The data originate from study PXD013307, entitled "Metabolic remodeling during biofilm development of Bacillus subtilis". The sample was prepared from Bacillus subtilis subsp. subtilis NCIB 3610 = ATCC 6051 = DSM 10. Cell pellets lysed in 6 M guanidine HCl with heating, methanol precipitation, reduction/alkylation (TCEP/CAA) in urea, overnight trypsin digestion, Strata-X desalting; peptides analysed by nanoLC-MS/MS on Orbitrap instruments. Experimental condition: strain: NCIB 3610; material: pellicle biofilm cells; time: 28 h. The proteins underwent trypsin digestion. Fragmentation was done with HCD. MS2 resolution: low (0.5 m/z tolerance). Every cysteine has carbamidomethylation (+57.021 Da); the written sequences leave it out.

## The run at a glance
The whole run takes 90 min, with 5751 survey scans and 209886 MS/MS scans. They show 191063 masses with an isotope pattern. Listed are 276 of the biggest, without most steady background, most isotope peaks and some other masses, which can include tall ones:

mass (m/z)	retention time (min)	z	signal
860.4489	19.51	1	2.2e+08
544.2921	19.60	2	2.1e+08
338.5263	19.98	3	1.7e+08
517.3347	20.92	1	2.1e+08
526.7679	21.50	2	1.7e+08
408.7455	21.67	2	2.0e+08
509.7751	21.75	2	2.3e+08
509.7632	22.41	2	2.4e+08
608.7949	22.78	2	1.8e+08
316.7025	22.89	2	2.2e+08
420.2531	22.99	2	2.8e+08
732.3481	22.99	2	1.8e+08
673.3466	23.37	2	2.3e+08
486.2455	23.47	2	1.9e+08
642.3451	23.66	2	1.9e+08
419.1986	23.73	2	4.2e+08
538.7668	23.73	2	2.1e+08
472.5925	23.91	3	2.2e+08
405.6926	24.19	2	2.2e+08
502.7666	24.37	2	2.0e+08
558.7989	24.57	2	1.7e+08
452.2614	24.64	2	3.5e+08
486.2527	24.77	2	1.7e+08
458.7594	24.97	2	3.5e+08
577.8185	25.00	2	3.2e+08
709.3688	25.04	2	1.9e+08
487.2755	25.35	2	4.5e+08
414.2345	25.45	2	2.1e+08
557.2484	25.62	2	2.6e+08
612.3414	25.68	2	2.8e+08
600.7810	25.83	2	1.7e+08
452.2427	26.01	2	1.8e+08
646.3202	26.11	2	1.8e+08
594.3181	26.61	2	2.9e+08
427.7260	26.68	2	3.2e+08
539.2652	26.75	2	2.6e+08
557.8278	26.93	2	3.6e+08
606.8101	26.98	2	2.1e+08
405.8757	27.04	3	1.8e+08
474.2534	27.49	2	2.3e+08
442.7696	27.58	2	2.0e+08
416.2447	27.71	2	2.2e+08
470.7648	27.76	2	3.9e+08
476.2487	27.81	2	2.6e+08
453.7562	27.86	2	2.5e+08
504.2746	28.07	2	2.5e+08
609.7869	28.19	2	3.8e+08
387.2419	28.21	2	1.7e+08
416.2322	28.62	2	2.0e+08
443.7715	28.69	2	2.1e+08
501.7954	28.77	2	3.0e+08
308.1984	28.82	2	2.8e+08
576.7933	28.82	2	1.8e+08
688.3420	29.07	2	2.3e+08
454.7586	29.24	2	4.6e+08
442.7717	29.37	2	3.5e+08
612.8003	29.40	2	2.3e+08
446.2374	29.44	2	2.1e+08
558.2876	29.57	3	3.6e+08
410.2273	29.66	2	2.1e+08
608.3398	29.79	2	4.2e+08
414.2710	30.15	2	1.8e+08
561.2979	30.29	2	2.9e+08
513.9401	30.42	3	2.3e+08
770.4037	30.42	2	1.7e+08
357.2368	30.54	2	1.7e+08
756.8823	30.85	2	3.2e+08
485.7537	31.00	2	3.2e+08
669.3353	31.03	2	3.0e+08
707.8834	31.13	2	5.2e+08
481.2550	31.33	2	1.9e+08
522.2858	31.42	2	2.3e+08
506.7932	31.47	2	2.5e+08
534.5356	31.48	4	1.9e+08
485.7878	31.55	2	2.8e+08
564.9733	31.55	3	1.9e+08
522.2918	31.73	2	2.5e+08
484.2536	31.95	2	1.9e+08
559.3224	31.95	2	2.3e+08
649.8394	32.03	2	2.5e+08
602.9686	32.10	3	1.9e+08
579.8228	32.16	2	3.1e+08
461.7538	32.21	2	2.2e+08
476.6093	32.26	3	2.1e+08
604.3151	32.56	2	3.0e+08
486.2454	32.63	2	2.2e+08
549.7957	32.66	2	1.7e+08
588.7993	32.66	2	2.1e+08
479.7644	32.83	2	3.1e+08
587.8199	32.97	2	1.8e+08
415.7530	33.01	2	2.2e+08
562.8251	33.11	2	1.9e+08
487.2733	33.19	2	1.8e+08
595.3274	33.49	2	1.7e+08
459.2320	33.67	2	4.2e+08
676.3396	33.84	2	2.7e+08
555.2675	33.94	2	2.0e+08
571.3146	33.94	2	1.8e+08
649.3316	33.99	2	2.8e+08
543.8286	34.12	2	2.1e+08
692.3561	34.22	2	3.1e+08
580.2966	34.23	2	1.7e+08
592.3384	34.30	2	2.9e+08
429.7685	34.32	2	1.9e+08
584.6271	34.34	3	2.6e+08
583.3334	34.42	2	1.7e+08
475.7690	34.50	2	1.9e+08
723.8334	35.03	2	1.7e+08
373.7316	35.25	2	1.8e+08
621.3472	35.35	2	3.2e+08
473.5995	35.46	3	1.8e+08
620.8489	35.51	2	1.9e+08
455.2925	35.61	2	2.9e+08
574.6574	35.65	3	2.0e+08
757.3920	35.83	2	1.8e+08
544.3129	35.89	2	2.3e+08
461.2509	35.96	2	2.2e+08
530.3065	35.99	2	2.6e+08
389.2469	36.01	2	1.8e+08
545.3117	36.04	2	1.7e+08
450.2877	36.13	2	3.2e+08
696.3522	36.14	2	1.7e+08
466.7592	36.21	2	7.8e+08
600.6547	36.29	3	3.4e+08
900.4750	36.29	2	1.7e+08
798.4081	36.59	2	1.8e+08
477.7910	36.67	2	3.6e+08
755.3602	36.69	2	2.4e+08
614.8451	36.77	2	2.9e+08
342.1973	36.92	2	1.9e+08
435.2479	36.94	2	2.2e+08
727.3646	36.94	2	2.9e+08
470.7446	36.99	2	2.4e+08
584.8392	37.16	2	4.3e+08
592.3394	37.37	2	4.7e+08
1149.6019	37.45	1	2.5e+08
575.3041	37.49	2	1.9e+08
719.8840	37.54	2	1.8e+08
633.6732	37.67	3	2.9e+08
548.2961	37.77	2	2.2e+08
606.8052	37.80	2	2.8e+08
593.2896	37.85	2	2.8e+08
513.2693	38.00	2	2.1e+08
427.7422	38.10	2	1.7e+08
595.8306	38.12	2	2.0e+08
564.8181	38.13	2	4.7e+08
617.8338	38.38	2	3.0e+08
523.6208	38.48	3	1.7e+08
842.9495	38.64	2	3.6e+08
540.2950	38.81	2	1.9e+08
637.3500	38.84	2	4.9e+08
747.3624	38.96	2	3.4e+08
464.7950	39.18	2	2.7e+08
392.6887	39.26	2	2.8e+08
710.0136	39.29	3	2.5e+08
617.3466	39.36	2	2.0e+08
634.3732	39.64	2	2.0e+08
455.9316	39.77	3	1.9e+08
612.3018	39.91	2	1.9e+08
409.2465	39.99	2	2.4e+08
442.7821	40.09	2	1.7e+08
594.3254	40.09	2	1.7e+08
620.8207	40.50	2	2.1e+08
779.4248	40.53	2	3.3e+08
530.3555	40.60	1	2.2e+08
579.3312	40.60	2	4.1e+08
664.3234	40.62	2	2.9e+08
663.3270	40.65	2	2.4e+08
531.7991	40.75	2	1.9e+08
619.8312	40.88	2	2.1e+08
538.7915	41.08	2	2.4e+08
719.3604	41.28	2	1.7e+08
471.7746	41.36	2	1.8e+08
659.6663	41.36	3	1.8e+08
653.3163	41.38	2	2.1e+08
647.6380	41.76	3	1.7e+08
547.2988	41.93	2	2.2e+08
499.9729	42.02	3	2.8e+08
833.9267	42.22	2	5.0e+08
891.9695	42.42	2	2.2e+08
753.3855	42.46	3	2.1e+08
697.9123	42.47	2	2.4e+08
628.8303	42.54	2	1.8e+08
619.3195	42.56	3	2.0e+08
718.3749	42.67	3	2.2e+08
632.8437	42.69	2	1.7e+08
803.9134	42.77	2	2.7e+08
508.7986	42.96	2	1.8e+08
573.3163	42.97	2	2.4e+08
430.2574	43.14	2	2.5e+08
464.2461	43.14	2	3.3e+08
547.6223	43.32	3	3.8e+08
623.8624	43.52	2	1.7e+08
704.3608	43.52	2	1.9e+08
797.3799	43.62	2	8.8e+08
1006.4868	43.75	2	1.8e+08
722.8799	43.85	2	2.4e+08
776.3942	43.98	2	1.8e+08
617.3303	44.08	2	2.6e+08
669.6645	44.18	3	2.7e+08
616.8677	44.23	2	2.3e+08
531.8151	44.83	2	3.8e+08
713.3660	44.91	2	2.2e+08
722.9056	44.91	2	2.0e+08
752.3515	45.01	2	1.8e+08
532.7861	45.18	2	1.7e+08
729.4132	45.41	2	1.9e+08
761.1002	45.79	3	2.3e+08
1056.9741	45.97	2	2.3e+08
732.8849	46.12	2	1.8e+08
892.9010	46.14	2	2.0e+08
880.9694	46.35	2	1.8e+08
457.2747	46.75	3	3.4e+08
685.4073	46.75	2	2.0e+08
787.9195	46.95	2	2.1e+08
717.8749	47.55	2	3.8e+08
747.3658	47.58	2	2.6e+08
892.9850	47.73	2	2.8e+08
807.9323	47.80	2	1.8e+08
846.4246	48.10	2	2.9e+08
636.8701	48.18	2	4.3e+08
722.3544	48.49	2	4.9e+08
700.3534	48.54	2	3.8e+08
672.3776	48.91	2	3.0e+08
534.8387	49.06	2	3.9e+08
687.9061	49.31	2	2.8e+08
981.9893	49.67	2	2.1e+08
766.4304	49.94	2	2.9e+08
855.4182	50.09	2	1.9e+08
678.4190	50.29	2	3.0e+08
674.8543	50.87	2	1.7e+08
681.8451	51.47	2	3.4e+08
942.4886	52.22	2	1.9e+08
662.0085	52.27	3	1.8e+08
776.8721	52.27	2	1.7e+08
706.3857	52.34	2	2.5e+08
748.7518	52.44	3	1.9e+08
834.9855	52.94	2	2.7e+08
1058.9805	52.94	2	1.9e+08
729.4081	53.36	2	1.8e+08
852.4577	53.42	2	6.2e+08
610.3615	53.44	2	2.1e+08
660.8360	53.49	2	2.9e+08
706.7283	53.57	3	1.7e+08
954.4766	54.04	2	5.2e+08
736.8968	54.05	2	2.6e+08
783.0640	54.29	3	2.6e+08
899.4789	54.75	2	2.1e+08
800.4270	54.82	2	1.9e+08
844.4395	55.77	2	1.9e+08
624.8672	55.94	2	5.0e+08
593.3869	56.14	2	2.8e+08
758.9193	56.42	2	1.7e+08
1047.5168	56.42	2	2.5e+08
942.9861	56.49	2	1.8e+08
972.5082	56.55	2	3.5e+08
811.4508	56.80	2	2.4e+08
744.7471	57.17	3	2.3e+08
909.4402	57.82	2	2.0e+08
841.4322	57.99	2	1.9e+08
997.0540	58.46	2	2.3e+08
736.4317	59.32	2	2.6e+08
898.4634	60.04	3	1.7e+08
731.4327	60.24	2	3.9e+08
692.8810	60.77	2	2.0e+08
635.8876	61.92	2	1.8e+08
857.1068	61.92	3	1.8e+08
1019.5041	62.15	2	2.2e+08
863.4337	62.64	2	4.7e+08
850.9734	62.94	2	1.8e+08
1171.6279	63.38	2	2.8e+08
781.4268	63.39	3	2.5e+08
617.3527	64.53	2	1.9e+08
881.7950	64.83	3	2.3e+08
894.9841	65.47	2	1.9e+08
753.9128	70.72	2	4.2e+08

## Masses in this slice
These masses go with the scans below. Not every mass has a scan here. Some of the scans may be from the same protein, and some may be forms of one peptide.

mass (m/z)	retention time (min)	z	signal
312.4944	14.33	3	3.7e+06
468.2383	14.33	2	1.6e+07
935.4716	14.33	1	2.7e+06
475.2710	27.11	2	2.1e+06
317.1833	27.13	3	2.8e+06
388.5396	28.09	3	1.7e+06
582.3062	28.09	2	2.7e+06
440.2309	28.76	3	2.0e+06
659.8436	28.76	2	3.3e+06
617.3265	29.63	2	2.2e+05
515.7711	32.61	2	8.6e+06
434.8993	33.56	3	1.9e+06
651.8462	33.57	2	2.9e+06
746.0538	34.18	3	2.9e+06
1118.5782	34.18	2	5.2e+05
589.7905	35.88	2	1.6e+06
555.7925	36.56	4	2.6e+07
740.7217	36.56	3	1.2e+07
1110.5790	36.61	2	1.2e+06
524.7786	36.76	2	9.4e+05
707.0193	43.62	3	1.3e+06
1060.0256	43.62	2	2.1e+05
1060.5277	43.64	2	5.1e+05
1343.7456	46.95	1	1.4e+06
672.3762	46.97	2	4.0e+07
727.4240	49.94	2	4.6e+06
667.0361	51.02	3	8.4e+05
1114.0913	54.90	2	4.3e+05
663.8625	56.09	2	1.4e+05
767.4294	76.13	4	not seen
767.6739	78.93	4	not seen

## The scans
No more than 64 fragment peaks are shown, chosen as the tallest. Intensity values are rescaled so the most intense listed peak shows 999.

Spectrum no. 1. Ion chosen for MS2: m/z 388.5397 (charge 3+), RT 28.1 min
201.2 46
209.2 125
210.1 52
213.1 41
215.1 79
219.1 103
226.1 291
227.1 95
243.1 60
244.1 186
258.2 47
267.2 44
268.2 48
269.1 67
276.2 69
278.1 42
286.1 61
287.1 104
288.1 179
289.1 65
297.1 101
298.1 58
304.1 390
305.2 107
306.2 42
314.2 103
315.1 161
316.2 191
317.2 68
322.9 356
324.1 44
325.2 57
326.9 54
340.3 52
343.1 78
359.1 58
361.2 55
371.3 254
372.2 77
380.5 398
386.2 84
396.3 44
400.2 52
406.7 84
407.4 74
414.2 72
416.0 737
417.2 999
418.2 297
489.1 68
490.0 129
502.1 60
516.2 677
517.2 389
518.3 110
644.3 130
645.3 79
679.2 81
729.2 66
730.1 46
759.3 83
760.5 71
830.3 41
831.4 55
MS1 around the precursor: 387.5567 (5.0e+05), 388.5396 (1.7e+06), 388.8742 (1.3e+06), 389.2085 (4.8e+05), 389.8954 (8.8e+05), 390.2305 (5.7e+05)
Ranking:
1. EGFADKVIER [0.99]
Protein: Heme-degrading monooxygenase HmoA (hmoA, O31534)
Fragment annotation: 304.1 is y2, 417.2 is y3, 209.2 is y3(2+), 516.2 is y4, 644.3 is y5, 322.9 is y5(2+), 759.3 is y6, 380.5 is y6(2+), 830.3 is y7, 416.0 is y7(2+), 286.1 is y2-18, 287.1 is y2-17, 371.3 is y6-18(2+), 406.7 is y7-18(2+), 418.2 is y3 isotope

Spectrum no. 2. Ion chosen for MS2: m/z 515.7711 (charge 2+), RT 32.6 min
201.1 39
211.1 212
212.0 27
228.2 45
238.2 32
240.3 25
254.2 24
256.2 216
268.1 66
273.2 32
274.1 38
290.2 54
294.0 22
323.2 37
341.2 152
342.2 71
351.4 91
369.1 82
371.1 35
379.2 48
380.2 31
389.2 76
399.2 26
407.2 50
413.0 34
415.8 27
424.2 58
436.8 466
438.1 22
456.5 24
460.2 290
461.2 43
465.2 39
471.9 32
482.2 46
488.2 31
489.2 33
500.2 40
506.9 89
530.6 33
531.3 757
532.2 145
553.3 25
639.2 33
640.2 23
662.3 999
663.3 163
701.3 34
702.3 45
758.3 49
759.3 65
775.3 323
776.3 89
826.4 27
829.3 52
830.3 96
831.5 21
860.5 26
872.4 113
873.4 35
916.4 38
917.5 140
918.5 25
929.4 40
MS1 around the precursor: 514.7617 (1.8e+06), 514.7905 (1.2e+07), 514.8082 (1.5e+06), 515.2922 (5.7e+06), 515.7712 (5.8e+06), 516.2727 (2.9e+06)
Ranking:
1. TGPLMAAVDR [0.99]
Protein: N-acetyl-L-cysteine deacetylase (sndA, O34980)
Fragment annotation: 290.2 is y2, 389.2 is y3, 460.2 is y4, 531.3 is y5, 662.3 is y6, 775.3 is y7, 872.4 is y8, 436.8 is y8(2+), 929.4 is y9, 256.2 is b3, 369.1 is b4, 500.2 is b5, 273.2 is y2-17, 371.1 is y3-18, 482.2 is b5-18, 553.3 is b6-18, 228.2 is a3, 341.2 is a4, 506.9 is precursor-18(2+), 461.2 is y4 isotope, 532.2 is y5 isotope, 663.3 is y6 isotope, 776.3 is y7 isotope, 873.4 is y8 isotope

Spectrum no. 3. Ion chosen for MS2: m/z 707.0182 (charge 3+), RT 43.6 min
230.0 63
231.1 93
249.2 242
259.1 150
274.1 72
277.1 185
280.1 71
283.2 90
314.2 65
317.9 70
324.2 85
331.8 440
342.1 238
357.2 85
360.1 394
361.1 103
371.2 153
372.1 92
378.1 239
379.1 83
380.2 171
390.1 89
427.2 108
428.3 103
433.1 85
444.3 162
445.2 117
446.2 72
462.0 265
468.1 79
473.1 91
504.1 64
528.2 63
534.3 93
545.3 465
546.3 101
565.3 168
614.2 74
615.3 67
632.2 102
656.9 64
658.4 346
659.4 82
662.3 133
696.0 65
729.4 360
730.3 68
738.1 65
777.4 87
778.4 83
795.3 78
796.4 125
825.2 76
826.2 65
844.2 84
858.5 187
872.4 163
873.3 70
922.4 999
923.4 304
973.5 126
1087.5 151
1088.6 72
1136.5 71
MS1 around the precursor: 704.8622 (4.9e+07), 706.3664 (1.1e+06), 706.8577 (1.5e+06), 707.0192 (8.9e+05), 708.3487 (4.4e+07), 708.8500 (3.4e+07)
Ranking:
1. WHSGPPPLCNDEAITGLVR [0.99]
Protein: N-acetyl-L-cysteine deacetylase (sndA, O34980)
Fragment annotation: 274.1 is y2, 444.3 is y4, 545.3 is y5, 658.4 is y6, 729.4 is y7, 858.5 is y8, 973.5 is y9, 1087.5 is y10, 324.2 is b2, 468.1 is b4, 283.2 is b5(2+), 662.3 is b6, 331.8 is b6(2+), 380.2 is b7(2+), 872.4 is b8, 696.0 is b12(2+), 427.2 is y4-17, 528.2 is y5-17, 546.3 is y5 isotope, 659.4 is y6 isotope, 730.3 is y7 isotope, 873.3 is b8 isotope, 1088.6 is y10 isotope

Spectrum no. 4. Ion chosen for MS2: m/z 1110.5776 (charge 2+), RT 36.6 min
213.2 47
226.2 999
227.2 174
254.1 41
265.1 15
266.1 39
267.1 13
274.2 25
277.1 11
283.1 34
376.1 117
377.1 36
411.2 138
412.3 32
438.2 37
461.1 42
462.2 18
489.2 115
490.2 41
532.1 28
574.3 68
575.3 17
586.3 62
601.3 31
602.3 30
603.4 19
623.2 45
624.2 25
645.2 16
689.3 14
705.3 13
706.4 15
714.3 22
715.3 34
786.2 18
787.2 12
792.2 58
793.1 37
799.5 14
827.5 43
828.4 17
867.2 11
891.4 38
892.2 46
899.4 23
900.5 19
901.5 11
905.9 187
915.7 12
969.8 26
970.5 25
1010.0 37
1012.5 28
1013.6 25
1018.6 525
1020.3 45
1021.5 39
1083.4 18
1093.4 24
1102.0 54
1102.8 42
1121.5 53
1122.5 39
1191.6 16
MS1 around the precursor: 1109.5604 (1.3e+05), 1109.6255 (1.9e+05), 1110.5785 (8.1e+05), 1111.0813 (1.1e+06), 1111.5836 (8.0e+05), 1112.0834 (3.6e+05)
Ranking:
1. GKPKPDYLISTEVSMYHVR [0.99]
Protein: Heme-degrading monooxygenase HmoA (hmoA, O31534)
Fragment annotation: 274.2 is y2, 574.3 is y4, 705.3 is y5, 792.2 is y6, 891.4 is y7, 1020.3 is y8, 1121.5 is y9, 283.1 is b3, 623.2 is b6, 899.4 is b8, 1012.5 is b9, 265.1 is b3-18, 266.1 is b3-17, 411.2 is y3 or b4, 905.9 is y15(2+) or b16(2+), 575.3 is y4 isotope, 793.1 is y6 isotope, 1122.5 is y9 isotope

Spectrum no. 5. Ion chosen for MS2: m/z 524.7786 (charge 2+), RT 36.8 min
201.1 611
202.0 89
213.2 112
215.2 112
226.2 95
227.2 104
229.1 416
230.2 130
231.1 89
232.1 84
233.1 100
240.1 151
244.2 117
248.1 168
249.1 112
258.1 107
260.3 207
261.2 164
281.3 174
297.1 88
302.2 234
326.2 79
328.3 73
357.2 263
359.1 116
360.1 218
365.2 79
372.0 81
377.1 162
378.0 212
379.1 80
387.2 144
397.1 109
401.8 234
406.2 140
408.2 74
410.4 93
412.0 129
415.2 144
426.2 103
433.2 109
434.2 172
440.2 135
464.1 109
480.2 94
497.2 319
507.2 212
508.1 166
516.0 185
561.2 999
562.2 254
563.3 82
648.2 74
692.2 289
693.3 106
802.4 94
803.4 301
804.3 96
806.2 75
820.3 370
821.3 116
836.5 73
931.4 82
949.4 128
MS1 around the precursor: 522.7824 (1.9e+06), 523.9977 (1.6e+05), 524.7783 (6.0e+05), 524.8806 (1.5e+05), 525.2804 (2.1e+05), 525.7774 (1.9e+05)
Ranking:
1. VEQMPGFIK [0.99]
Protein: Uncharacterized protein YwnF (ywnF, P71041)
Fragment annotation: 260.3 is y2, 464.1 is y4, 561.2 is y5, 281.3 is y5(2+), 692.2 is y6, 820.3 is y7, 949.4 is y8, 229.1 is b2, 357.2 is b3, 803.4 is y7-17, 931.4 is y8-18, 201.1 is a2, 516.0 is precursor-18(2+), 562.2 is y5 isotope, 693.3 is y6 isotope, 804.3 is y7-17 isotope, 821.3 is y7 isotope

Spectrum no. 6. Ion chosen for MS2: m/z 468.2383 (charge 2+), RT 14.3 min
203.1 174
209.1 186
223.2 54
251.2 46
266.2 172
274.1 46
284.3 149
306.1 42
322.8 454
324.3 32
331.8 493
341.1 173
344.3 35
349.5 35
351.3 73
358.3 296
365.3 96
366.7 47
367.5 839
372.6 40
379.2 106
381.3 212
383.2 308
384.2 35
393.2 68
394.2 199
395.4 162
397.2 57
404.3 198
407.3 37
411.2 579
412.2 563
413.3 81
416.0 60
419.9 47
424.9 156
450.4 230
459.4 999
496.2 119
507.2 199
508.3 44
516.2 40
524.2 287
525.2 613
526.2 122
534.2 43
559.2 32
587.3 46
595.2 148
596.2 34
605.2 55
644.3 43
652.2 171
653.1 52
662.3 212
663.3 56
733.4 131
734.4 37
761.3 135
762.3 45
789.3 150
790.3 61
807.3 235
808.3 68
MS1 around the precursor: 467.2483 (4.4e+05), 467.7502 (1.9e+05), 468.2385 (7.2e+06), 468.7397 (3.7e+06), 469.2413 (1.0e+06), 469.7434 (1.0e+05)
Ranking:
1. SDAHIAGHK [0.99]
Protein: Heme-degrading monooxygenase HmoA (hmoA, O31534)
Fragment annotation: 284.3 is y2, 341.1 is y3, 412.2 is y4, 525.2 is y5, 662.3 is y6, 331.8 is y6(2+), 733.4 is y7, 367.5 is y7(2+), 424.9 is y8(2+), 203.1 is b2, 274.1 is b3, 411.2 is b4, 524.2 is b5, 595.2 is b6, 652.2 is b7, 789.3 is b8, 266.2 is y2-18, 393.2 is b4-18, 496.2 is a5, 459.4 is precursor-18(2+), 413.3 is y4 isotope, 526.2 is y5 isotope, 596.2 is b6 isotope, 653.1 is b7 isotope, 663.3 is y6 isotope, 734.4 is y7 isotope, 790.3 is b8 isotope

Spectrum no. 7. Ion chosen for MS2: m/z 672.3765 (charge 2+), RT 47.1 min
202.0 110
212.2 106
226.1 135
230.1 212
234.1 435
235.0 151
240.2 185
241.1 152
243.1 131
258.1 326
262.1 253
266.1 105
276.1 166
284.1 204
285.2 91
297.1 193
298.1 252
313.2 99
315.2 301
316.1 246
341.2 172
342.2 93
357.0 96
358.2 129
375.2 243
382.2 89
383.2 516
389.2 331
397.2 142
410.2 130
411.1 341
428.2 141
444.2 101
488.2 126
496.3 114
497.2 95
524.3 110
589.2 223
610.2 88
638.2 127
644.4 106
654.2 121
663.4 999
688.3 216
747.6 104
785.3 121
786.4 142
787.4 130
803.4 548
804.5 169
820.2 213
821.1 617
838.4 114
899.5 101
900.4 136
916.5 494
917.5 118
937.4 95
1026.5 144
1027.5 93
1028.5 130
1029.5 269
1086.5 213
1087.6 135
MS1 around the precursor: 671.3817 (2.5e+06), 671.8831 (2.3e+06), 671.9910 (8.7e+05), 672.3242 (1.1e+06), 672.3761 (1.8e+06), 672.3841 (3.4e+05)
Ranking:
1. QEGLIDVTVLEK [0.99]
Protein: Heme-degrading monooxygenase HmoA (hmoA, O31534)
Fragment annotation: 276.1 is y2, 389.2 is y3, 488.2 is y4, 589.2 is y5, 688.3 is y6, 803.4 is y7, 916.5 is y8, 1029.5 is y9, 1086.5 is y10, 258.1 is b2, 315.2 is b3, 428.2 is b4, 786.4 is y7-17, 899.5 is y8-17, 297.1 is b3-18, 298.1 is b3-17, 410.2 is b4-18, 411.1 is b4-17, 524.3 is b5-17, 638.2 is b6-18, 838.4 is b8-18, 937.4 is b9-18, 230.1 is a2, 663.4 is precursor-18(2+), 804.5 is y7 isotope, 917.5 is y8 isotope, 1087.6 is y10 isotope

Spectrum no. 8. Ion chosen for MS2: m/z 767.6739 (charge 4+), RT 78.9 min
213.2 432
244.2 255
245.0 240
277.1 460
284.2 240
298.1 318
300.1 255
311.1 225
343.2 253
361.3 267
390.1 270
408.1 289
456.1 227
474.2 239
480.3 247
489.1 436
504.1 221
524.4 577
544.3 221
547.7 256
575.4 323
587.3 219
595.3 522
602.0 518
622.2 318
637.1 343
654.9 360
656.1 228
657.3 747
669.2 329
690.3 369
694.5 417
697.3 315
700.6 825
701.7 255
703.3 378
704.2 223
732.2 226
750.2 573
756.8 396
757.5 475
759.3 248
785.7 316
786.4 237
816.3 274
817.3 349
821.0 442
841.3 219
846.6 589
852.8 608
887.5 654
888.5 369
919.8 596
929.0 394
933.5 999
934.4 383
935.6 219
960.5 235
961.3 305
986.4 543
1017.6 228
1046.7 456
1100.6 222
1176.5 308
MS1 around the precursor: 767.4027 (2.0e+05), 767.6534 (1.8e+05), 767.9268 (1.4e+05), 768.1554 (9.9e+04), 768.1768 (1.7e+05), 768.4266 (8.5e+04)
Ranking:
1. GAHAALPHN[+0.9840]GFDPIIGASQLIVALQTIVSR [0.90]
Protein: N-acetyl-L-cysteine deacetylase (sndA, O34980)
Fragment annotation: 361.3 is y3, 474.2 is y4, 575.4 is y5, 703.3 is y6, 816.3 is y7, 887.5 is y8, 986.4 is y9, 408.1 is b5, 595.3 is b12(2+), 700.6 is b14(2+), 756.8 is b15(2+), 785.7 is b16(2+), 821.0 is b17(2+), 547.7 is b17(3+), 244.2 is y2-18, 456.1 is y4-18, 390.1 is b5-18, 704.2 is y6 isotope, 888.5 is y8 isotope

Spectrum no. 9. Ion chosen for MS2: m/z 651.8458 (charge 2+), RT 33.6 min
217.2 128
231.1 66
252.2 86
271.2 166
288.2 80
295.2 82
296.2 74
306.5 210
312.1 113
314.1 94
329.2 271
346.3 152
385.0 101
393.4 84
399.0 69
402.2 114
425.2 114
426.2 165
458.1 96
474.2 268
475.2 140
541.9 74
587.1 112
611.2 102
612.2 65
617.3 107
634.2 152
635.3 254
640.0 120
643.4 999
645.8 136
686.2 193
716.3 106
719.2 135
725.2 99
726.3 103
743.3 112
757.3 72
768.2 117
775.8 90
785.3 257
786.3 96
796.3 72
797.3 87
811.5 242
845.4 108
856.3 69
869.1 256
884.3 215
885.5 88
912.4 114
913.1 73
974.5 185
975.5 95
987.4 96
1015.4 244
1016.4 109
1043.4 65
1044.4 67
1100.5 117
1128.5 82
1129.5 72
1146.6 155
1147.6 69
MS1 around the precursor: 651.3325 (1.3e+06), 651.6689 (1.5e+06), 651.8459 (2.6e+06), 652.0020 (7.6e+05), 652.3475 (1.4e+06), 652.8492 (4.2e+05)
Ranking:
1. RGDEEVVVMIR [0.99]
Protein: Heme-degrading monooxygenase HmoA (hmoA, O31534)
Fragment annotation: 288.2 is y2, 617.3 is y5, 716.3 is y6, 845.4 is y7, 974.5 is y8, 1146.6 is y10, 329.2 is b3, 458.1 is b4, 587.1 is b5, 686.2 is b6, 785.3 is b7, 884.3 is b8, 1015.4 is b9, 1128.5 is b10, 402.2 is y3-17, 312.1 is b3-17, 757.3 is a7, 987.4 is a9, 1100.5 is a10, 786.3 is b7 isotope, 885.5 is b8 isotope, 975.5 is y8 isotope, 1016.4 is b9 isotope, 1147.6 is y10 isotope

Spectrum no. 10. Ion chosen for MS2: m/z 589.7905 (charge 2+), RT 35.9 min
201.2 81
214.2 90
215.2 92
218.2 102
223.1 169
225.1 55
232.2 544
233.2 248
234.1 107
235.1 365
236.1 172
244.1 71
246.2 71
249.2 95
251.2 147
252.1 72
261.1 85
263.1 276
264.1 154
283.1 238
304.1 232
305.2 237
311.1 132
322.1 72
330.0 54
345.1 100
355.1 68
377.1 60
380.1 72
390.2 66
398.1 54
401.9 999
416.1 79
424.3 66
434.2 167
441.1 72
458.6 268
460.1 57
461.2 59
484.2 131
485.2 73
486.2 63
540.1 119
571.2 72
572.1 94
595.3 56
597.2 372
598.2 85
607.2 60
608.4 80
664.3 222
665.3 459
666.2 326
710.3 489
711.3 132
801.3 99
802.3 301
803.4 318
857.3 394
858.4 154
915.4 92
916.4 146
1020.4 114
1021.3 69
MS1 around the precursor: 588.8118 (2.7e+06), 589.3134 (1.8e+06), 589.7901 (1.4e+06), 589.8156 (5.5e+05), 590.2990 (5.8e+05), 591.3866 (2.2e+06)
Ranking:
1. ASYFLYESAK [0.99]
Protein: N-acetyl-L-cysteine deacetylase (sndA, O34980)
Fragment annotation: 218.2 is y2, 305.2 is y3, 434.2 is y4, 597.2 is y5, 710.3 is y6, 857.3 is y7, 1020.4 is y8, 322.1 is b3, 416.1 is y4-18, 304.1 is b3-18, 441.1 is a4, 598.2 is y5 isotope, 711.3 is y6 isotope, 858.4 is y7 isotope, 1021.3 is y8 isotope

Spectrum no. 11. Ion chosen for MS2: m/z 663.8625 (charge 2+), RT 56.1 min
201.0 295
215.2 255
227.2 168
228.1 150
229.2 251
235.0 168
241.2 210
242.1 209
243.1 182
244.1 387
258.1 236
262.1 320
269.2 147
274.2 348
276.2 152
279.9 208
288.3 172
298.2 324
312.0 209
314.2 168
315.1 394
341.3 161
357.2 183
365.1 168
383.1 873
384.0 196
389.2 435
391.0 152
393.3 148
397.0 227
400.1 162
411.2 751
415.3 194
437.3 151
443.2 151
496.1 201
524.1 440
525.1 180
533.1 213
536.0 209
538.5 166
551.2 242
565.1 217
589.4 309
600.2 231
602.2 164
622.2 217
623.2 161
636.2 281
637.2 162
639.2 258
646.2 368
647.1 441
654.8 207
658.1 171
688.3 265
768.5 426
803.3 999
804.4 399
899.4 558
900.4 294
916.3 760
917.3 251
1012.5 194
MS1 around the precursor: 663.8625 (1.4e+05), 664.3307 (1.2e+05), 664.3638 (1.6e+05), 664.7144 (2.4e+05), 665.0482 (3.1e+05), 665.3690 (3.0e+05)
Compared with scan 7, this peptide measures about 17.03 Da lighter. The peaks in common include that scan's y2, y3, y5, y6, y7 and y8. Shifted by that mass: that scan's b2 to 241.2, b3 to 298.2, b4 to 411.2.
Ranking:
1. [-17.0265]-QEGLIDVTVLEK [0.99]
Protein: Heme-degrading monooxygenase HmoA (hmoA, O31534)
Fragment annotation: 276.2 is y2, 389.2 is y3, 589.4 is y5, 688.3 is y6, 803.3 is y7, 916.3 is y8, 241.2 is b2, 298.2 is b3, 411.2 is b4, 524.1 is b5, 639.2 is b6, 258.1 is y2-18, 279.9 is b3-18, 622.2 is b6-17, 383.1 is a4, 496.1 is a5, 654.8 is precursor-18(2+), 525.1 is b5 isotope, 804.4 is y7 isotope, 917.3 is y8 isotope

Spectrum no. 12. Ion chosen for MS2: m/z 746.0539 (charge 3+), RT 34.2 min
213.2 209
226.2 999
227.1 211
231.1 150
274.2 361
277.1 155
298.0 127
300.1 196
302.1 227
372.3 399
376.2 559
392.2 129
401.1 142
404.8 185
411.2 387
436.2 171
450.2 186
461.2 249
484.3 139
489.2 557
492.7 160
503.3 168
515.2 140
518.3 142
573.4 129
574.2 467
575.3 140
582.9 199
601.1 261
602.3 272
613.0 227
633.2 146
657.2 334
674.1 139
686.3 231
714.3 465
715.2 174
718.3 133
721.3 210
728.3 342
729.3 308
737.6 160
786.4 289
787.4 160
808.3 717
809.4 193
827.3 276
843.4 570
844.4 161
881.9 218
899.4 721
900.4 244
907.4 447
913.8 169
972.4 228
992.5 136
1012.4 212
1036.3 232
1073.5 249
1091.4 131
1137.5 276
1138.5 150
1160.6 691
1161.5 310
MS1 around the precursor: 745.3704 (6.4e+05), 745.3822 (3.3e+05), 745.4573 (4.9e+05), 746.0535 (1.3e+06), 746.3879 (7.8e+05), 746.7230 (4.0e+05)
Against scan 4, the neutral mass is about 16.00 Da heavier. The peaks in common include that scan's b8, y2 and y4. Moved by the same mass: that scan's y5 to 721.3, y6 to 808.3, y7 to 907.4, y8 to 1036.3, y9 to 1137.5.
Ranking:
1. GKPKPDYLISTEVSM[+15.9949]YHVR [0.99]
Protein: Heme-degrading monooxygenase HmoA (hmoA, O31534)
Fragment annotation: 274.2 is y2, 574.2 is y4, 721.3 is y5, 808.3 is y6, 404.8 is y6(2+), 907.4 is y7, 1036.3 is y8, 1137.5 is y9, 613.0 is y10(2+), 786.4 is b7, 899.4 is b8, 450.2 is b8(2+), 601.1 is b11(2+), 411.2 is y3 or b4, 913.8 is y15(2+) or b16(2+), 575.3 is y4 isotope, 787.4 is b7 isotope, 809.4 is y6 isotope, 900.4 is b8 isotope, 1138.5 is y9 isotope

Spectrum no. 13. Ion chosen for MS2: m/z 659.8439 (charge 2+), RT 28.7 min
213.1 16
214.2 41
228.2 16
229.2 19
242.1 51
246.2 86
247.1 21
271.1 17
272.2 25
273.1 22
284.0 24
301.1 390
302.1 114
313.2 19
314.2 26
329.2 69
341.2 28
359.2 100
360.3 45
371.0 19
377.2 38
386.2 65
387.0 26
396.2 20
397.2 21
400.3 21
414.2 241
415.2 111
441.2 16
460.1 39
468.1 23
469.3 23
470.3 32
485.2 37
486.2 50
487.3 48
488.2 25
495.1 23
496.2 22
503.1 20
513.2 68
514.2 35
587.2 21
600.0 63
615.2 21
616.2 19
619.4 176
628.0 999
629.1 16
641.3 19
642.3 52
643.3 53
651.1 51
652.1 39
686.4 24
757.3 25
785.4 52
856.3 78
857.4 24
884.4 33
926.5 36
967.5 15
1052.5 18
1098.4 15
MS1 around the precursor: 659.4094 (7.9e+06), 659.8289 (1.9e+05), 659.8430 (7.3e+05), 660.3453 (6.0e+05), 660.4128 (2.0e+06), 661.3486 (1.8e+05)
Relative to scan 9, the neutral mass is about 16.00 Da heavier. Shared peaks include scan 9's b3, b5, b6, b7 and b8.
Ranking:
1. RGDEEVVVM[+15.9949]IR [0.99]
Protein: Heme-degrading monooxygenase HmoA (hmoA, O31534)
Fragment annotation: 214.2 is b2, 329.2 is b3, 587.2 is b5, 686.4 is b6, 785.4 is b7, 884.4 is b8, 441.2 is b4-17, 301.1 is a3

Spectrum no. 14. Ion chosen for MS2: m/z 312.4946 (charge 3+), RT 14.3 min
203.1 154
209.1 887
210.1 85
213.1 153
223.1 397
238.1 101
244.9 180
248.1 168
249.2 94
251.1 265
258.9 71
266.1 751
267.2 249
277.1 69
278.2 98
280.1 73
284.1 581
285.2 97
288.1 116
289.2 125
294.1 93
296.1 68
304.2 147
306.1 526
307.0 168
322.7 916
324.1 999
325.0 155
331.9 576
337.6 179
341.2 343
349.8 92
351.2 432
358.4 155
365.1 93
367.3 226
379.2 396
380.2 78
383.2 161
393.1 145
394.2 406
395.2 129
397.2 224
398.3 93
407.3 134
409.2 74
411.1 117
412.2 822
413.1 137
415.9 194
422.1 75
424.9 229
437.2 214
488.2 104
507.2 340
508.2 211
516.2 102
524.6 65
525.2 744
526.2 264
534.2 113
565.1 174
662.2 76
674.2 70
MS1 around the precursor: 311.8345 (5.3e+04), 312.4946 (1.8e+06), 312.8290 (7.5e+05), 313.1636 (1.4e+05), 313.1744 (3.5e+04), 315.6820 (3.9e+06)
Same neutral mass as scan 6, in a different charge state and at about the same time. The peaks in common include scan 6's y2, y3, y4, y5, y6, y6(2+), y7(2+) and y8(2+).
Ranking:
1. SDAHIAGHK [0.99]
Protein: Heme-degrading monooxygenase HmoA (hmoA, O31534)
Fragment annotation: 284.1 is y2, 341.2 is y3, 412.2 is y4, 525.2 is y5, 662.2 is y6, 331.9 is y6(2+), 367.3 is y7(2+), 424.9 is y8(2+), 203.1 is b2, 411.1 is b4, 266.1 is y2-18, 413.1 is y4 isotope, 526.2 is y5 isotope

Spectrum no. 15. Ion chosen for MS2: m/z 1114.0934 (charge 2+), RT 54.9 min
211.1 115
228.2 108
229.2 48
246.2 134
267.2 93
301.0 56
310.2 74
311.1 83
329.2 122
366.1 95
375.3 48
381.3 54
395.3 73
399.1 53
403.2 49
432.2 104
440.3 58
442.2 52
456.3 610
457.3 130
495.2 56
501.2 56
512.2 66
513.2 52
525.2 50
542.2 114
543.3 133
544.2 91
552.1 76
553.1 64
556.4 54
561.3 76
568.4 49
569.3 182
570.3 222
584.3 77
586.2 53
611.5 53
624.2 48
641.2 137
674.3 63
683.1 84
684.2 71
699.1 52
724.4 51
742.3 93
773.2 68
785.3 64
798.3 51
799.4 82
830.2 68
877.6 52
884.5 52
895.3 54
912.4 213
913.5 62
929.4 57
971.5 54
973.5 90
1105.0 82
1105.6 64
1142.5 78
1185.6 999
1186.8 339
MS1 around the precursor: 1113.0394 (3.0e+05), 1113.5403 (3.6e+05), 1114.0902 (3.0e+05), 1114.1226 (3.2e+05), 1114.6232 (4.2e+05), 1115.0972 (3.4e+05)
Ranking:
1. INGGSTWNVIPDTVVIEGTVR [0.99]
Protein: N-acetyl-L-cysteine deacetylase (sndA, O34980)
Fragment annotation: 375.3 is y3, 432.2 is y4, 561.3 is y5, 674.3 is y6, 973.5 is y9, 1185.6 is y11, 228.2 is b2, 830.2 is b8, 929.4 is b9, 543.3 is y5-18, 211.1 is b2-17, 267.2 is b3-18, 512.2 is b6-18, 912.4 is b9-17, 1105.0 is precursor-18(2+), 913.5 is b9-17 isotope, 1186.8 is y11 isotope

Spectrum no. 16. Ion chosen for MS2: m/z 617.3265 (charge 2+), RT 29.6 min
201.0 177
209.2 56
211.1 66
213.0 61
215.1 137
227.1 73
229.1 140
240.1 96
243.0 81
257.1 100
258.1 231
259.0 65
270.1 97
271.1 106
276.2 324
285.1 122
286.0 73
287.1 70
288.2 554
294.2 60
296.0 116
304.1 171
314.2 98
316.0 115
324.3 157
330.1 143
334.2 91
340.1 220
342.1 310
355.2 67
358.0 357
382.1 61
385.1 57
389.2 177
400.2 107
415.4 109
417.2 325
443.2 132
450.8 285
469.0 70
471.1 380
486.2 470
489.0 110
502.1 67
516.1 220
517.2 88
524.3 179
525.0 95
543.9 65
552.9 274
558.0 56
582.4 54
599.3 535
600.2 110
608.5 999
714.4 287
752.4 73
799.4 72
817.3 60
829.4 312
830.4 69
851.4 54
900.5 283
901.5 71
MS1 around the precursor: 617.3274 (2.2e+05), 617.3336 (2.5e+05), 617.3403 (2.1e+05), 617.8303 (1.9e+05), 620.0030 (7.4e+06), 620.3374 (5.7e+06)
Relative to scan 1, this peptide measures about 70.04 Da heavier. The peaks in common include scan 1's y2, y3 and y4. Shifted by that mass, divided by the ion's charge: scan 1's y5 to 714.4, y5(2+) to 358.0, y6 to 829.4, y6(2+) to 415.4, y7 to 900.5.
Ranking:
1. EGFADK[+70.0419]VIER [0.90]
Protein: Heme-degrading monooxygenase HmoA (hmoA, O31534)
Fragment annotation: 304.1 is y2, 417.2 is y3, 516.1 is y4, 714.4 is y5, 358.0 is y5(2+), 829.4 is y6, 415.4 is y6(2+), 900.5 is y7, 450.8 is y7(2+), 524.3 is y8(2+), 552.9 is y9(2+), 334.2 is b3, 817.3 is b7, 400.2 is y3-17, 316.0 is b3-18, 502.1 is b5-18, 799.4 is b7-18, 608.5 is precursor-18(2+), 517.2 is y4 isotope, 830.4 is y6 isotope, 901.5 is y7 isotope

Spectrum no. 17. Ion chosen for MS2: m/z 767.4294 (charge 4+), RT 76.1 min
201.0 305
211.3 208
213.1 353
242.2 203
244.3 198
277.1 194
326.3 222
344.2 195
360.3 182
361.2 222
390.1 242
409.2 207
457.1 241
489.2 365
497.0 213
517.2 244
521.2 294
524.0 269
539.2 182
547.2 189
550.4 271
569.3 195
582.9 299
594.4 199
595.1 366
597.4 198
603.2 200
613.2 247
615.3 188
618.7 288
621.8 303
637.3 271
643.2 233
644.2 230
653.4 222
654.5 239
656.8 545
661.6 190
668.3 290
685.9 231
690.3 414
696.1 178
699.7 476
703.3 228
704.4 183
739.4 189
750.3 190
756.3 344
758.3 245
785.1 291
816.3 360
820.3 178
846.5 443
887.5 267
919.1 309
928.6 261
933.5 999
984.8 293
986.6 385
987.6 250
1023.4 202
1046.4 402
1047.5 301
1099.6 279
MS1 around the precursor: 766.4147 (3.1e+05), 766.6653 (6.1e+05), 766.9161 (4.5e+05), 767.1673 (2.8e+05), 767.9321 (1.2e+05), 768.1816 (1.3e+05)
Compared with scan 8, the neutral mass is about 0.98 Da lighter. Shared peaks include that scan's b12(2+), y3, y6, y7, y8 and y9.
Ranking:
1. GAHAALPHNGFDPIIGASQLIVALQTIVSR [0.90]
Protein: N-acetyl-L-cysteine deacetylase (sndA, O34980)
Fragment annotation: 361.2 is y3, 703.3 is y6, 816.3 is y7, 887.5 is y8, 986.6 is y9, 550.4 is y10(2+), 521.2 is b6, 595.1 is b12(2+), 643.2 is b13(2+), 699.7 is b14(2+), 756.3 is b15(2+), 785.1 is b16(2+), 820.3 is b17(2+), 984.8 is b20(2+), 656.8 is b20(3+), 344.2 is y3-17, 457.1 is y4-17, 390.1 is b5-18, 919.1 is b19-18(2+), 1099.6 is y10 or y21(2+), 987.6 is y9 isotope

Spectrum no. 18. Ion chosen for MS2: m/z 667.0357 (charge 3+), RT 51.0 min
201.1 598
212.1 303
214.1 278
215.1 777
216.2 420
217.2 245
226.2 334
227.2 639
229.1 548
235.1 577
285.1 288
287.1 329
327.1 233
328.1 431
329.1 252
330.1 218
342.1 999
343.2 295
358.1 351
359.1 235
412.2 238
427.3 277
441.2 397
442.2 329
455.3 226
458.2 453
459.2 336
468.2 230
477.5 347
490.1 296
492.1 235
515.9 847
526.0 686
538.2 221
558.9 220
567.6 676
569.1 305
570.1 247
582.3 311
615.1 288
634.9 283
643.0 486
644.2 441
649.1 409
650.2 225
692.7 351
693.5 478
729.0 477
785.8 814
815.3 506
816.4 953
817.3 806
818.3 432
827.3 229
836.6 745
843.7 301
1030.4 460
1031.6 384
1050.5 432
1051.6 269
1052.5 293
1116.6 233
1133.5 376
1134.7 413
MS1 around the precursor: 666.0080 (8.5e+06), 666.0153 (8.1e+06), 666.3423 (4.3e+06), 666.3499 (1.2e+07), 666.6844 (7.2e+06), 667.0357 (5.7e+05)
Ranking: not identified

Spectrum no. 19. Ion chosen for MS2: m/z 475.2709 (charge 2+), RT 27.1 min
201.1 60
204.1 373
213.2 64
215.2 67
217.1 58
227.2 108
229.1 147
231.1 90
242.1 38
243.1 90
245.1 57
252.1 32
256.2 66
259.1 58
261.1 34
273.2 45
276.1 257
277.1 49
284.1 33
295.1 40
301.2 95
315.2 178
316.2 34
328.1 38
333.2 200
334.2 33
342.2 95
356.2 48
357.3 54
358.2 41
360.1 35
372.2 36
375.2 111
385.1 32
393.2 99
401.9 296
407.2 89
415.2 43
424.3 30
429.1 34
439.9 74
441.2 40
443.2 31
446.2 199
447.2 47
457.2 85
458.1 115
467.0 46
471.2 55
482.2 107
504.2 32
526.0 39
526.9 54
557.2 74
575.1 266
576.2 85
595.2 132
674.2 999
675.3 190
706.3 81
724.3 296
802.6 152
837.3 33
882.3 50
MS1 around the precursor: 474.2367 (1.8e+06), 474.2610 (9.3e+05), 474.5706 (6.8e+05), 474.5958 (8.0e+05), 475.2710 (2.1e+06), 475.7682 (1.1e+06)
Ranking:
1. FKVEIEGK [0.99]
Protein: N-acetyl-L-cysteine deacetylase (sndA, O34980)
Fragment annotation: 204.1 is y2, 333.2 is y3, 446.2 is y4, 674.2 is y6, 802.6 is y7, 401.9 is y7(2+), 276.1 is b2, 375.2 is b3, 504.2 is b4, 557.2 is y5-18, 259.1 is b2-17, 357.3 is b3-18, 447.2 is y4 isotope, 675.3 is y6 isotope

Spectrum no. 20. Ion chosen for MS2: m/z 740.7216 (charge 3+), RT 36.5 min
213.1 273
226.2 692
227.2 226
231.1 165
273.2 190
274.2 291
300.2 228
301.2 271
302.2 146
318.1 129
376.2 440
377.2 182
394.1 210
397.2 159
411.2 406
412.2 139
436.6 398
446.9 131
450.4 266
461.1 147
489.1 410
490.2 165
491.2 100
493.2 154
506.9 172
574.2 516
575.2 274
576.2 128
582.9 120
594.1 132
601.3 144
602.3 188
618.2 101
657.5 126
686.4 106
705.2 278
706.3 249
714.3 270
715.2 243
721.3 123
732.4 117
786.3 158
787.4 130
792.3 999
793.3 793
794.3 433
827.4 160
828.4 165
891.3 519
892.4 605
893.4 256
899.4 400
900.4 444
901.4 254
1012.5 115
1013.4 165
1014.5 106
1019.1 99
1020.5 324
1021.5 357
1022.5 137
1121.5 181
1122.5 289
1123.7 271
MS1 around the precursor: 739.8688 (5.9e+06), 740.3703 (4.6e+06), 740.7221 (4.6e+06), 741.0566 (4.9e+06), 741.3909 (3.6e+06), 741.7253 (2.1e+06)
The same neutral mass as scan 4, in a different charge state and at about the same time. Recurring here: that scan's b9, y2, y4, y5, y6, y7, y8 and y9.
Ranking:
1. GKPKPDYLISTEVSMYHVR [0.99]
Protein: Heme-degrading monooxygenase HmoA (hmoA, O31534)
Fragment annotation: 274.2 is y2, 574.2 is y4, 705.2 is y5, 792.3 is y6, 891.3 is y7, 1020.5 is y8, 1121.5 is y9, 786.3 is b7, 899.4 is b8, 450.4 is b8(2+), 1012.5 is b9, 506.9 is b9(2+), 601.3 is b11(2+), 411.2 is y3 or b4

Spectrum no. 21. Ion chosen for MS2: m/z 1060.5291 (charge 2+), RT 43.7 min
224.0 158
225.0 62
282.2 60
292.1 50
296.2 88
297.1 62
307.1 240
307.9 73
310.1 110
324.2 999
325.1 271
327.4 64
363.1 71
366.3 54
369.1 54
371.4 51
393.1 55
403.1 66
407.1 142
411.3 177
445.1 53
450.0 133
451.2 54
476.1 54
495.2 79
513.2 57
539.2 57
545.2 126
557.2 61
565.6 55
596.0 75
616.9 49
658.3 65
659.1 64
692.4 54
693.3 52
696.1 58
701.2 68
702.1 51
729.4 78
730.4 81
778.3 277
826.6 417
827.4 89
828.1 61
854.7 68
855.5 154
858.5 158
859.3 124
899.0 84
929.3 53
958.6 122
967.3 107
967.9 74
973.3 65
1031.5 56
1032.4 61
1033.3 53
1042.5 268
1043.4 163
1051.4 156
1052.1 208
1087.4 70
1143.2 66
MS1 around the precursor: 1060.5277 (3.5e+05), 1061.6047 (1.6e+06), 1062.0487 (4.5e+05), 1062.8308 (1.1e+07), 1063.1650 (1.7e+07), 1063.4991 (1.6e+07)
Ranking:
1. WHSGPPPLCNDEAITGLVR with an M+1 precursor [0.98]
Protein: N-acetyl-L-cysteine deacetylase (sndA, O34980)
Fragment annotation: 545.2 is y5, 658.3 is y6, 858.5 is y8, 778.3 is y14(2+), 826.6 is y15(2+), 967.3 is y18(2+), 324.2 is b2, 411.3 is b3, 1032.4 is b9, 393.1 is b3-18, 450.0 is b4-18, 296.2 is a2, 1051.4 is precursor-18(2+), 451.2 is b4-18 isotope

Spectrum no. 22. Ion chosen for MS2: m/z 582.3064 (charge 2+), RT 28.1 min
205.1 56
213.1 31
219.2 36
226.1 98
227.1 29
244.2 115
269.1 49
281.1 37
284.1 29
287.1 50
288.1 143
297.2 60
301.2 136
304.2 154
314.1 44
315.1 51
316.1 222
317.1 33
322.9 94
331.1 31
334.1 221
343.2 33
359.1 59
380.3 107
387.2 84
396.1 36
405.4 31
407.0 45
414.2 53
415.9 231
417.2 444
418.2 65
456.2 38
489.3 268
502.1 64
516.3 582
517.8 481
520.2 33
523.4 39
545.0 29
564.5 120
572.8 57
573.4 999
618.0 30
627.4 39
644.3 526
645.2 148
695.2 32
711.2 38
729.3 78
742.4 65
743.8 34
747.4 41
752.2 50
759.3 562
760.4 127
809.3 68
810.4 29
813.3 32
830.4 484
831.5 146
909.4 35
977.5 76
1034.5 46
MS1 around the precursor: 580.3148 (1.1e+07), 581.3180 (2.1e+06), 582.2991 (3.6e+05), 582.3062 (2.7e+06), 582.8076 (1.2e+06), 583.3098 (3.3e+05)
The same neutral mass as scan 1, in a different charge state and at about the same time. Recurring here: scan 1's y3, y4, y5, y5(2+), y6, y6(2+), y7 and y7(2+).
Ranking:
1. EGFADKVIER [0.99]
Protein: Heme-degrading monooxygenase HmoA (hmoA, O31534)
Fragment annotation: 304.2 is y2, 417.2 is y3, 516.3 is y4, 644.3 is y5, 322.9 is y5(2+), 759.3 is y6, 380.3 is y6(2+), 830.4 is y7, 415.9 is y7(2+), 977.5 is y8, 489.3 is y8(2+), 1034.5 is y9, 517.8 is y9(2+), 334.1 is b3, 520.2 is b5, 747.4 is b7, 287.1 is y2-17, 627.4 is y5-17, 742.4 is y6-17, 813.3 is y7-17, 316.1 is b3-18, 387.2 is b4-18, 502.1 is b5-18, 729.3 is b7-18, 573.4 is precursor-18(2+), 418.2 is y3 isotope, 645.2 is y5 isotope, 760.4 is y6 isotope, 831.5 is y7 isotope

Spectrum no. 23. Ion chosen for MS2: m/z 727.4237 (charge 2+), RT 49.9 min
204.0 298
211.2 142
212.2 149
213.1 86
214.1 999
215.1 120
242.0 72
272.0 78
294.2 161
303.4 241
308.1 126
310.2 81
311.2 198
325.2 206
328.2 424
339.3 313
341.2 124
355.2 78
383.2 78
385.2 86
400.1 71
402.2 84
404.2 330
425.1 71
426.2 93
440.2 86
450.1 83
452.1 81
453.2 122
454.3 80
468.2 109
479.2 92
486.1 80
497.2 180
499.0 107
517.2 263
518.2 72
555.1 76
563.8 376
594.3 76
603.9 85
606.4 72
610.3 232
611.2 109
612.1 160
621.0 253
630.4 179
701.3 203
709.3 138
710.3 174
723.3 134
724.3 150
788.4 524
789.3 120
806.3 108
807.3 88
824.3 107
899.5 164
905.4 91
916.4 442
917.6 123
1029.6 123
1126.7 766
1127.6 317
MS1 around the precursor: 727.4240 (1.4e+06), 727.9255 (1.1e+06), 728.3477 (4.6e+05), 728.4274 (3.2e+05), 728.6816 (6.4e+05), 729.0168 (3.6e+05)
Ranking:
1. NVNPLQSAILTVGK [0.99]
Protein: N-acetyl-L-cysteine deacetylase (sndA, O34980)
Fragment annotation: 204.0 is y2, 404.2 is y4, 517.2 is y5, 630.4 is y6, 701.3 is y7, 788.4 is y8, 916.4 is y9, 1029.6 is y10, 1126.7 is y11, 563.8 is y11(2+), 621.0 is y12(2+), 214.1 is b2, 328.2 is b3, 425.1 is b4, 824.3 is b8, 899.5 is y9-17, 310.2 is b3-18, 311.2 is b3-17, 806.3 is b8-18, 518.2 is y5 isotope, 789.3 is y8 isotope, 917.6 is y9 isotope, 1127.6 is y11 isotope

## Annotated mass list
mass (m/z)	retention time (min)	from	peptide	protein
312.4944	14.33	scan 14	SDAHIAGHK	hmoA
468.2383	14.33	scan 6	SDAHIAGHK	hmoA
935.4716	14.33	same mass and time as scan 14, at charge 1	SDAHIAGHK	hmoA
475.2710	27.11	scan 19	FKVEIEGK	sndA
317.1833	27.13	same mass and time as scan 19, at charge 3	FKVEIEGK	sndA
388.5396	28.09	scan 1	EGFADKVIER	hmoA
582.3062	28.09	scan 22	EGFADKVIER	hmoA
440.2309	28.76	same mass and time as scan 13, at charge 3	RGDEEVVVM[+15.9949]IR	hmoA
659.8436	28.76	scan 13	RGDEEVVVM[+15.9949]IR	hmoA
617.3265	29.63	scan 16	EGFADK[+70.0419]VIER	hmoA
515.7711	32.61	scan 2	TGPLMAAVDR	sndA
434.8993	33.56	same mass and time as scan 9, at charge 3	RGDEEVVVMIR	hmoA
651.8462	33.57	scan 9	RGDEEVVVMIR	hmoA
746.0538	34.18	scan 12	GKPKPDYLISTEVSM[+15.9949]YHVR	hmoA
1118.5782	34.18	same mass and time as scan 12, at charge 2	GKPKPDYLISTEVSM[+15.9949]YHVR	hmoA
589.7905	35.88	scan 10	ASYFLYESAK	sndA
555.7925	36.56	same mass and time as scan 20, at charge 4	GKPKPDYLISTEVSMYHVR	hmoA
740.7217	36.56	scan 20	GKPKPDYLISTEVSMYHVR	hmoA
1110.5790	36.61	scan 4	GKPKPDYLISTEVSMYHVR	hmoA
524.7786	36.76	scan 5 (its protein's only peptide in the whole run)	VEQMPGFIK	ywnF (rests on one peptide)
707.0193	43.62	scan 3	WHSGPPPLCNDEAITGLVR	sndA
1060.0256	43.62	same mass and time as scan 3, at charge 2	WHSGPPPLCNDEAITGLVR	sndA
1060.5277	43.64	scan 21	WHSGPPPLCNDEAITGLVR with an M+1 precursor	sndA
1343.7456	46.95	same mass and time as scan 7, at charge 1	QEGLIDVTVLEK	hmoA
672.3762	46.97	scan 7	QEGLIDVTVLEK	hmoA
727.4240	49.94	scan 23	NVNPLQSAILTVGK	sndA
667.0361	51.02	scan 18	unknown	-
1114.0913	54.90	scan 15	INGGSTWNVIPDTVVIEGTVR	sndA
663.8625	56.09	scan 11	[-17.0265]-QEGLIDVTVLEK	hmoA
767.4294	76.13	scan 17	GAHAALPHNGFDPIIGASQLIVALQTIVSR	sndA
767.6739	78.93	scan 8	GAHAALPHN[+0.9840]GFDPIIGASQLIVALQTIVSR	sndA

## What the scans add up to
- Scans 1, 4, 6, 7, 9, 11, 12, 13, 14, 16, 20 and 22: 5 peptides of Heme-degrading monooxygenase HmoA (hmoA, O31534). These scans cover residues 12-21, 31-42, 46-56, 69-77 and 81-99 of its 108 residues.
- Scans 2, 3, 8, 10, 15, 17, 19, 21 and 23: 7 peptides of N-acetyl-L-cysteine deacetylase (sndA, O34980). These scans cover residues 202-284, 317-335 and 394-403 of its 416 residues.